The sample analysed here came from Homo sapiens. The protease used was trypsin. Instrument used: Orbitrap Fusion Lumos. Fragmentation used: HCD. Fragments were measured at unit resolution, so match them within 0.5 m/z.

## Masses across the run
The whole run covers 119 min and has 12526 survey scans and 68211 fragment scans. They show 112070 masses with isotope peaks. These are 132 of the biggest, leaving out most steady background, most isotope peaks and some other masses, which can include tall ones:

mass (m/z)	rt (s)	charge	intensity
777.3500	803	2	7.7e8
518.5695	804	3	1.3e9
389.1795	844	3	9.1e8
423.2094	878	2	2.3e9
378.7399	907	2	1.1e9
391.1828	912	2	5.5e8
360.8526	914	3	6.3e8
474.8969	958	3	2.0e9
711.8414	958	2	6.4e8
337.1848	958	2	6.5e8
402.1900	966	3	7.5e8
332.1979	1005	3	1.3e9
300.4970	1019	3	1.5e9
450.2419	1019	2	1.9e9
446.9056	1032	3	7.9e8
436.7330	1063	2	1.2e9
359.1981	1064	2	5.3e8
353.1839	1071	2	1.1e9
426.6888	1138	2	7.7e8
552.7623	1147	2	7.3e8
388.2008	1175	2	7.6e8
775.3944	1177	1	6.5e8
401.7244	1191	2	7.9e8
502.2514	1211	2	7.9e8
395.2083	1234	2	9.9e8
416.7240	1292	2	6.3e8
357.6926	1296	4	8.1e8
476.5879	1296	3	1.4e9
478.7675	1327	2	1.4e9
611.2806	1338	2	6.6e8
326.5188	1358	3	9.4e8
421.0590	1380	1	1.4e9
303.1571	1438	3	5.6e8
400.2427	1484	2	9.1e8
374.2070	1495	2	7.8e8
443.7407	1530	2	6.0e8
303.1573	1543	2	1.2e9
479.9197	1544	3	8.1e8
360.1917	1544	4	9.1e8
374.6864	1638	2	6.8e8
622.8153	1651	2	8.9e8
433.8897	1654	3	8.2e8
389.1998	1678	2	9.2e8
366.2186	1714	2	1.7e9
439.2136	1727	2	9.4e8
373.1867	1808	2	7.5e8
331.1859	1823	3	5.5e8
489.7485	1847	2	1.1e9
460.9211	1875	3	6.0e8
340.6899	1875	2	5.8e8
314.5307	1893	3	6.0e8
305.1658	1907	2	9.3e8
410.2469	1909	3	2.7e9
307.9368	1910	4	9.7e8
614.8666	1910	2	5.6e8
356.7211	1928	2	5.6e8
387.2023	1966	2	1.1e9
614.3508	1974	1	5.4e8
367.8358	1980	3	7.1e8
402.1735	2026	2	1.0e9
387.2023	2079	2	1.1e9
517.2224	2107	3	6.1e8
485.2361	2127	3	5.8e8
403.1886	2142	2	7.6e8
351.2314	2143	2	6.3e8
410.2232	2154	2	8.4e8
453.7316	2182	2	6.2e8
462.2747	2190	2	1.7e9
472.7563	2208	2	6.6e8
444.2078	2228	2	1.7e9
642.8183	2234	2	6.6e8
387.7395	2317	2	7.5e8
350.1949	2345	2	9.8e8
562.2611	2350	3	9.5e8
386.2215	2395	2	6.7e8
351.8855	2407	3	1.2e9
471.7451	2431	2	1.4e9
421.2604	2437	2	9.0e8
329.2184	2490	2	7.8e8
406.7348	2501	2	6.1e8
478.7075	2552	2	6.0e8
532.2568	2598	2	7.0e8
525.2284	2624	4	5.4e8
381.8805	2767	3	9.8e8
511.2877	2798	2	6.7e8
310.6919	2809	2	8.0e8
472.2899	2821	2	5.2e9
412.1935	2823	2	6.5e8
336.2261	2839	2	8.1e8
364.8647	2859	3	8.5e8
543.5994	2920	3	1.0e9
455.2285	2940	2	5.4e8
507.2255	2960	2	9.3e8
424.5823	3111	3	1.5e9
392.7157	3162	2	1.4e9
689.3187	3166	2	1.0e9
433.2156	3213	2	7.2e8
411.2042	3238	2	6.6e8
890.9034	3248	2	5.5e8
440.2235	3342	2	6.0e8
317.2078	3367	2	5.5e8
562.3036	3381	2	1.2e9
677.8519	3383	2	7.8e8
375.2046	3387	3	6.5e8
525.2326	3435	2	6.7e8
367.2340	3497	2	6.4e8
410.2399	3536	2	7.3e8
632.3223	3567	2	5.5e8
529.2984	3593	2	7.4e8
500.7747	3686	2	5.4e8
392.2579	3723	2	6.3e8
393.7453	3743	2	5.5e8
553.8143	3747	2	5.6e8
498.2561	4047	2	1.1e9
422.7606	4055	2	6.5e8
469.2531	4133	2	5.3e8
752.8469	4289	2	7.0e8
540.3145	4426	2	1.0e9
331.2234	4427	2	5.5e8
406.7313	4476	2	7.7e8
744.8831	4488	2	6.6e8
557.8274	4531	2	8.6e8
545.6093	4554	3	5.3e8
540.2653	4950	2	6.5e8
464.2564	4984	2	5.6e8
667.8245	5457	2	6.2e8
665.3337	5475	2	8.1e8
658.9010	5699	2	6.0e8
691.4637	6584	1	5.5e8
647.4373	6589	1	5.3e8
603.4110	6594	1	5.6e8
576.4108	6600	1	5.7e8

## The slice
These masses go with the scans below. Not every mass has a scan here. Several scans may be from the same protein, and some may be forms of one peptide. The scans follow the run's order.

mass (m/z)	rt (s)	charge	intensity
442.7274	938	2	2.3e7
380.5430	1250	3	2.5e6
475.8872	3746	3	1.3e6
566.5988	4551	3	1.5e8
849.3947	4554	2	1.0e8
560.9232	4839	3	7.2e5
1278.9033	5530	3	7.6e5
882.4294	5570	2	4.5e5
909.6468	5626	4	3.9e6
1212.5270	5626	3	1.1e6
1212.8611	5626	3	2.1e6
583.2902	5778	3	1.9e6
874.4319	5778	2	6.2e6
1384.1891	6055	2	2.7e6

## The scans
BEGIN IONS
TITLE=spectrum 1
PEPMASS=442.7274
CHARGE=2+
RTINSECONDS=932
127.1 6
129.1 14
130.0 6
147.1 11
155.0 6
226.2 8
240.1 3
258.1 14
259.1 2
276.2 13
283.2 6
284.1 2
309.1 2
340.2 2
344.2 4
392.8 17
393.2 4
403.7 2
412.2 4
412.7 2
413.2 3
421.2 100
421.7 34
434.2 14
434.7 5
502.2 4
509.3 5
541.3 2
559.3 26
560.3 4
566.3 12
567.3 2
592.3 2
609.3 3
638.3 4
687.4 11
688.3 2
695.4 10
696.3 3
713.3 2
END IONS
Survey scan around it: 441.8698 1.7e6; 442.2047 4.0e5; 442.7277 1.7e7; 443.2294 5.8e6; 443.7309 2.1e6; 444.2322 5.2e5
Fragment matches:
ion	m/z
y1	147.1
y2	276.2
y4	502.2
y5	559.3
y6	687.4
y6^2+	344.2
y7^2+	392.8
b6	609.3
y1-18	129.1
y2-18	258.1
y5-18	541.3
b3-17	309.1
b6-17	592.3
y5 isotope	560.3
y6 isotope	688.3
Top candidate: (carb)-GPKGPEEK
Assignment confidence: high

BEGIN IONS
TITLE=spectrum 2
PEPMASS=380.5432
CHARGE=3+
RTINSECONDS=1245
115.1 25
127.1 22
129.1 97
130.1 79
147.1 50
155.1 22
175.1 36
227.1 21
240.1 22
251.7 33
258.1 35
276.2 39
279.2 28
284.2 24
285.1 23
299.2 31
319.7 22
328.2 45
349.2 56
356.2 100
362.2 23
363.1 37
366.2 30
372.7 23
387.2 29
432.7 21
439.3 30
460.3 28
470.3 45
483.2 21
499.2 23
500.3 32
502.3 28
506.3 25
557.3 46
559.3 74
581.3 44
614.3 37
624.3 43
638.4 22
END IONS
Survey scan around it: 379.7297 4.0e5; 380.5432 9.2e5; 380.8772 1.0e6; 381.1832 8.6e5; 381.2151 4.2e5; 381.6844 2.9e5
Compared with scan 1, the neutral mass is about 255.17 Da heavier. Recurring here: scan 1's y1, y2, y4 and y5.
Fragment matches:
ion	m/z
y1	147.1
y2	276.2
y4	502.3
y4^2+	251.7
y5	559.3
y9^2+	499.2
b2	299.2
b3	356.2
b4^2+	227.1
b5	581.3
b6	638.4
b6^2+	319.7
b8^2+	432.7
y1-18	129.1
y3-18	387.2
a1	115.1
a3	328.2
Top candidate: (carb)-VRGPKGPEEK
Assignment confidence: high

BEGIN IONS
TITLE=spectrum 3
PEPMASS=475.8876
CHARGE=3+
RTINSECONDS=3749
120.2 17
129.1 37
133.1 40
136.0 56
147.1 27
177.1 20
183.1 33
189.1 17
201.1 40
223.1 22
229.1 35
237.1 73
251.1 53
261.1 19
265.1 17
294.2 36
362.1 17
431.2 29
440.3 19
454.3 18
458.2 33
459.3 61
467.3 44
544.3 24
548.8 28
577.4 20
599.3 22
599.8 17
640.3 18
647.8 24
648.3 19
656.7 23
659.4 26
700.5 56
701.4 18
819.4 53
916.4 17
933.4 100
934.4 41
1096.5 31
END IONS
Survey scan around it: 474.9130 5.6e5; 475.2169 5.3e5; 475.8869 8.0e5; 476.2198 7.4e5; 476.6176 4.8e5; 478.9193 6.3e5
Fragment matches:
ion	m/z
y1	147.1
y2	294.2
y3	431.2
y4	544.3
y5	659.4
y6	819.4
y7	933.4
y7^2+	467.3
y8	1096.5
y8^2+	548.8
y9^2+	599.3
y10^2+	656.7
b2	229.1
b10^2+	640.3
y1-18	129.1
y7-17	916.4
y10-18^2+	647.8
a2	201.1
imm F	120.2
imm Y	136.0
y7 isotope	934.4
Top candidate: IDTYNC(cam)DLHFK
Assignment confidence: low
Could also be: LDTYNC(cam)DLHFK (low)
Leucine and isoleucine cannot be told apart here.

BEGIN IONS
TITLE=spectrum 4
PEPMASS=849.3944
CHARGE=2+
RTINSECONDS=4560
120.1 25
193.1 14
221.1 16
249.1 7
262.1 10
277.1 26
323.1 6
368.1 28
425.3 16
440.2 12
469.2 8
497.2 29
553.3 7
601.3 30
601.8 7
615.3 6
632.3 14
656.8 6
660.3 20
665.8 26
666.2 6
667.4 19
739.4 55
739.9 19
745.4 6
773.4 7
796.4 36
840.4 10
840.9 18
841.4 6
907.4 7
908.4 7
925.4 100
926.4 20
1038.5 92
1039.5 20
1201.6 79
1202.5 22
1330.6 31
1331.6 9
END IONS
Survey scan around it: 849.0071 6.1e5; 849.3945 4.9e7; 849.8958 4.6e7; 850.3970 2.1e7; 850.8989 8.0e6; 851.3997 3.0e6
Fragment matches:
ion	m/z
y2	262.1
y3	425.3
y4	553.3
y5	667.4
y6	796.4
y7	925.4
y8	1038.5
y9	1201.6
y9^2+	601.3
y10	1330.6
y10^2+	665.8
y11^2+	739.4
b2	221.1
b3	368.1
b4	497.2
b5	660.3
b6	773.4
y7-18	907.4
y10-18^2+	656.8
a2	193.1
a4	469.2
a5	632.3
a6	745.4
p-18^2+	840.4
imm F	120.1
y7 isotope	926.4
y8 isotope	1039.5
y9 isotope	1202.5
y10 isotope	1331.6
Top candidate: GYFEYIEENKYSR
Assignment confidence: very high

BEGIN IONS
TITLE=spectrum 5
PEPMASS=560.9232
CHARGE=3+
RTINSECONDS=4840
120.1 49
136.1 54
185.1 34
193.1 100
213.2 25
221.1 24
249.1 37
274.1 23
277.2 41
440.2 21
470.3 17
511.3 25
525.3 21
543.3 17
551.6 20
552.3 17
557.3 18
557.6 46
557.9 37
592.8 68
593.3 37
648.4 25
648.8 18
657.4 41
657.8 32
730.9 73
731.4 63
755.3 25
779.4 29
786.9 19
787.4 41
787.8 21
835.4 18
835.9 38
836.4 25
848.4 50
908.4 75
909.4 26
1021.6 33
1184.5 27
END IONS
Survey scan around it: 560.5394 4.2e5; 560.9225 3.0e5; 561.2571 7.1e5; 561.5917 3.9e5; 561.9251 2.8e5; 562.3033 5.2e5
Relative to scan 4, the neutral mass is about 17.03 Da lighter. Shared peaks include that scan's b2. Shifted by that mass, divided by the ion's charge: scan 4's y6 to 779.4, y7 to 908.4, y8 to 1021.6, y9 to 1184.5, y9^2+ to 592.8.
Fragment matches:
ion	m/z
y3^2+	213.2
y4^2+	277.2
y6	779.4
y7	908.4
y8	1021.6
y8^2+	511.3
y9	1184.5
y9^2+	592.8
y10^2+	657.4
y11^2+	730.9
b2	221.1
y10-18^2+	648.4
b6-18	755.3
a2	193.1
imm F	120.1
imm Y	136.1
y7 isotope	909.4
Top candidate: GYFEYIEEN(-nh3)KYSR
Assignment confidence: moderate

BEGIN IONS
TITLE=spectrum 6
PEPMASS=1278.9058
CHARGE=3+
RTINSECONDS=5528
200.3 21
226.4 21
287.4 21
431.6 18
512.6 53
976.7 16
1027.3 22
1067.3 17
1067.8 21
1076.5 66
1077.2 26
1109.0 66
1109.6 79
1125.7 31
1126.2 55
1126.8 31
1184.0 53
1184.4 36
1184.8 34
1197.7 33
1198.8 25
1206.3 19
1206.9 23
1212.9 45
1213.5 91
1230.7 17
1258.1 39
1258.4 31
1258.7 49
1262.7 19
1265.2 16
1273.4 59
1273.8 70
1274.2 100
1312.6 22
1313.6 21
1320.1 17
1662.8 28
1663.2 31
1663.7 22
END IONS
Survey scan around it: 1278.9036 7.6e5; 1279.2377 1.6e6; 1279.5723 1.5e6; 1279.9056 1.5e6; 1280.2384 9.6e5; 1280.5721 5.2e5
Fragment matches:
ion	m/z
y3	431.6
y9	1197.7
y10	1312.6
y30^3+	1212.9
b2	200.3
b3	287.4
b5	512.6
b20^2+	1125.7
b31^3+	1230.7
y30-18^3+	1206.9
b19-18^2+	1067.3
y9 isotope	1198.8
y10 isotope	1313.6
Top candidate: AKSPQPPVEEEDEHFDDTVVC(cam)LDTYNC(cam)DLHFK
Assignment confidence: low

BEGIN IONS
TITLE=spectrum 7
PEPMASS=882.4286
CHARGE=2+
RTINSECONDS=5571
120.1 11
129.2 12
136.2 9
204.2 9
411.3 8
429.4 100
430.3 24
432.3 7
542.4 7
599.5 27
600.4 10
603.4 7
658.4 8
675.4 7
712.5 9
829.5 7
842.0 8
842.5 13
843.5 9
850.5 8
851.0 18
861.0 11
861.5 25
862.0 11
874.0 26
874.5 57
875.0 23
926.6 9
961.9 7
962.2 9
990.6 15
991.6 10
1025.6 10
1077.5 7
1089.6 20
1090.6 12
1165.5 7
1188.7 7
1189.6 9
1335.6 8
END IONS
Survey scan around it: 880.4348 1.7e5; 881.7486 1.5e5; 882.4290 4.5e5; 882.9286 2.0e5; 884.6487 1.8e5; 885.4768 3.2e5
Fragment matches:
ion	m/z
y2	204.2
y5	429.4
y6	542.4
y7	599.5
y8	712.5
y9	843.5
y10	990.6
y11	1089.6
y12	1188.7
b5	675.4
b9	1165.5
b11	1335.6
y1-18	129.2
y5-18	411.3
b5-17	658.4
y5 isotope	430.3
y7 isotope	600.4
y10 isotope	991.6
y11 isotope	1090.6
Top candidate: (carb)-KDC(cam)EVVM(ox)MIGLPGAGK
Assignment confidence: low
Could also be: K(carb)DC(cam)EVVM(ox)MIGLPGAGK (very low)
Positional isomers that this scan does not fully resolve.

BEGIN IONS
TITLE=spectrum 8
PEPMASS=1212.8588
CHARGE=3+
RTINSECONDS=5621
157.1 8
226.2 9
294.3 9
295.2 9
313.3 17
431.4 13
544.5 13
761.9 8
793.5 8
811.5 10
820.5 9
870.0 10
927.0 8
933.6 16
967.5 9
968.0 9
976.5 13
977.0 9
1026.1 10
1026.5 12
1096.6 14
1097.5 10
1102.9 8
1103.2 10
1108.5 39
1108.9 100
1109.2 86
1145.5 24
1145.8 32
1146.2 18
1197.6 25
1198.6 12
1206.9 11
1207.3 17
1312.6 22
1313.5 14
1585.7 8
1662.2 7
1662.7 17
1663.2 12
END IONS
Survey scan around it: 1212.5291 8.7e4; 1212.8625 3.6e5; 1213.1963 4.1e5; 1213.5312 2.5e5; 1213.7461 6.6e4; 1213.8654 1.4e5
Fragment matches:
ion	m/z
y2	294.3
y3	431.4
y4	544.5
y7	933.6
y8	1096.6
y9	1197.6
y10	1312.6
y12	1585.7
y12^2+	793.5
y27^2+	1662.2
y27^3+	1108.9
b3	313.3
b10	1108.5
b16^2+	927.0
b18^2+	1026.1
b3-18	295.2
b17-18^2+	967.5
a2	157.1
b17^2+ or b9-17	976.5
p-18^3+	1206.9
y8 isotope	1097.5
y9 isotope	1198.6
y10 isotope	1313.5
Top candidate: SPQPPVEEEDEHFDDTVVC(cam)LDTYNC(cam)DLHFK picked at isotope +1
Assignment confidence: high

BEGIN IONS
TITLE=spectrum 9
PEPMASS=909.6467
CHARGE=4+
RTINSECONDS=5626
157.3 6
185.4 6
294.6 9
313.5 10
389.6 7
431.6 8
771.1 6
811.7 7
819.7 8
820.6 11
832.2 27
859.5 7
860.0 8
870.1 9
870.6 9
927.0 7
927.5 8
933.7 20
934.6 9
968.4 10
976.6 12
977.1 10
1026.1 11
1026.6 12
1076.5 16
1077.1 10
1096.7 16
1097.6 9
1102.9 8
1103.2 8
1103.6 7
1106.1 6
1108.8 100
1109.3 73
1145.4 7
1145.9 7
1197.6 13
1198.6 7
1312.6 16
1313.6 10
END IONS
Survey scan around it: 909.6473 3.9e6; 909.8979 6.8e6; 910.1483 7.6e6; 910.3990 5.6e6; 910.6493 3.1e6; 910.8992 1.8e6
Fragment matches:
ion	m/z
y2	294.6
y3	431.6
y6	819.7
y7	933.7
y8	1096.7
y9	1197.6
y10	1312.6
y26^3+	1076.5
b2	185.4
b3	313.5
b10	1108.8
b16^2+	927.0
b18^2+	1026.1
b19^2+	1106.1
y27-18^3+	1102.9
b17^2+ or b9-17	976.6
y7 isotope	934.6
y8 isotope	1097.6
y9 isotope	1198.6
y10 isotope	1313.6
Top candidate: SPQPPVEEEDEHFDDTVVC(cam)LDTYNC(cam)DLHFK
Assignment confidence: very high

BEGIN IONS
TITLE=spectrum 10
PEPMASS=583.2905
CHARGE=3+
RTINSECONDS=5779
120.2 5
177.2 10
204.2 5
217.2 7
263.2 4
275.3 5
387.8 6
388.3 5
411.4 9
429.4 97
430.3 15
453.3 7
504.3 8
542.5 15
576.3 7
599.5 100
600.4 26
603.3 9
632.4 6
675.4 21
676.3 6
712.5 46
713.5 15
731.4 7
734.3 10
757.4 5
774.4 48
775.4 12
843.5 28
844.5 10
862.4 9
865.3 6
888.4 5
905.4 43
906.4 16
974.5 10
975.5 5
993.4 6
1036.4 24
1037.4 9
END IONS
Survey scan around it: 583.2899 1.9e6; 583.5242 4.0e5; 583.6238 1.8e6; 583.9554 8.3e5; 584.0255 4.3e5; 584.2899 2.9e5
Fragment matches:
ion	m/z
y2	204.2
y3	275.3
y5	429.4
y6	542.5
y7	599.5
y8	712.5
y9	843.5
y10	974.5
y14^2+	731.4
b4	576.3
b5	675.4
b6	774.4
b6^2+	387.8
b7	905.4
b7^2+	453.3
b8	1036.4
y5-18	411.4
b6-17	757.4
b7-17	888.4
y5 isotope	430.3
y7 isotope	600.4
b5 isotope	676.3
y8 isotope	713.5
b6 isotope	775.4
y9 isotope	844.5
b7 isotope	906.4
y10 isotope	975.5
b8 isotope	1037.4
Top candidate: (carb)-KDC(cam)EVVMMIGLPGAGK
Assignment confidence: high

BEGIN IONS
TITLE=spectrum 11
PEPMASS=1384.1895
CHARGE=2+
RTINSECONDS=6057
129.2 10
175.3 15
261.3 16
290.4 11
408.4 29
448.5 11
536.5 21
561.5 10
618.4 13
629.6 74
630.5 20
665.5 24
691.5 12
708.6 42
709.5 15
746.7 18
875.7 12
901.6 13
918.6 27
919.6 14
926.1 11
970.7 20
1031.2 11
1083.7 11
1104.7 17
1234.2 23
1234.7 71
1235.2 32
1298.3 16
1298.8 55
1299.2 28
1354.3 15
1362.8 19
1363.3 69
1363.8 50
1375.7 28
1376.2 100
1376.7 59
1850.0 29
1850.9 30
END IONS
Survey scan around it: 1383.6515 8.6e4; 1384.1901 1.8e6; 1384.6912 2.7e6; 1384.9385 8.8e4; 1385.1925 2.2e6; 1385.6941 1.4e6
Fragment matches:
ion	m/z
y1	175.3
y2	290.4
y5	629.6
y8	970.7
y9	1083.7
y15	1850.0
y20^2+	1234.2
y21^2+	1298.3
b4	561.5
b5	708.6
b7	918.6
b5-17	691.5
b7-17	901.6
y5 isotope	630.5
b5 isotope	709.5
b7 isotope	919.6
y15 isotope	1850.9
Top candidate: (carb)-EKPYFPIPEEYTFIQNVPLEDR
Assignment confidence: low

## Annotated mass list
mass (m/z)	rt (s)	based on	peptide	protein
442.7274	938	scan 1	(carb)-GPKGPEEK	HNRNPU
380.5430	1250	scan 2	(carb)-VRGPKGPEEK	HNRNPU
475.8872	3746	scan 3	IDTYNC(cam)DLHFK (I or L uncertain)	HNRNPU (or a close relative)
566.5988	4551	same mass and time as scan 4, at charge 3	GYFEYIEENKYSR	HNRNPU
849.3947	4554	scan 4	GYFEYIEENKYSR	HNRNPU
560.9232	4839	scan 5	GYFEYIEEN(-nh3)KYSR (uncertain)	HNRNPU, if the peptide is right
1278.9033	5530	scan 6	AKSPQPPVEEEDEHFDDTVVC(cam)LDTYNC(cam)DLHFK (uncertain)	HNRNPU, if the peptide is right
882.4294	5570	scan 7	(carb)-KDC(cam)EVVM(ox)MIGLPGAGK (only a guess)	HNRNPU, if the peptide is right
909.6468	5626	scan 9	SPQPPVEEEDEHFDDTVVC(cam)LDTYNC(cam)DLHFK	HNRNPU
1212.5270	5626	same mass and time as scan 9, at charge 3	SPQPPVEEEDEHFDDTVVC(cam)LDTYNC(cam)DLHFK	HNRNPU
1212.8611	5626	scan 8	SPQPPVEEEDEHFDDTVVC(cam)LDTYNC(cam)DLHFK picked at isotope +1	HNRNPU
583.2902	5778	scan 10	(carb)-KDC(cam)EVVMMIGLPGAGK	HNRNPU
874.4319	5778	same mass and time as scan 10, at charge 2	(carb)-KDC(cam)EVVMMIGLPGAGK	HNRNPU
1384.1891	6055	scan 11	(carb)-EKPYFPIPEEYTFIQNVPLEDR (only a guess)	HNRNPU, if the peptide is right

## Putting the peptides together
- Scans 1, 2, 3, 4, 8, 9 and 10: 6 peptides of Heterogeneous nuclear ribonucleoprotein U (HNRNPU, Q00839). These scans cover residues 256-268, 271-300 and 485-510 of its 825 residues. 1 of the peptides could also come from a close relative. Scans 5, 6, 7 and 11 may belong here too.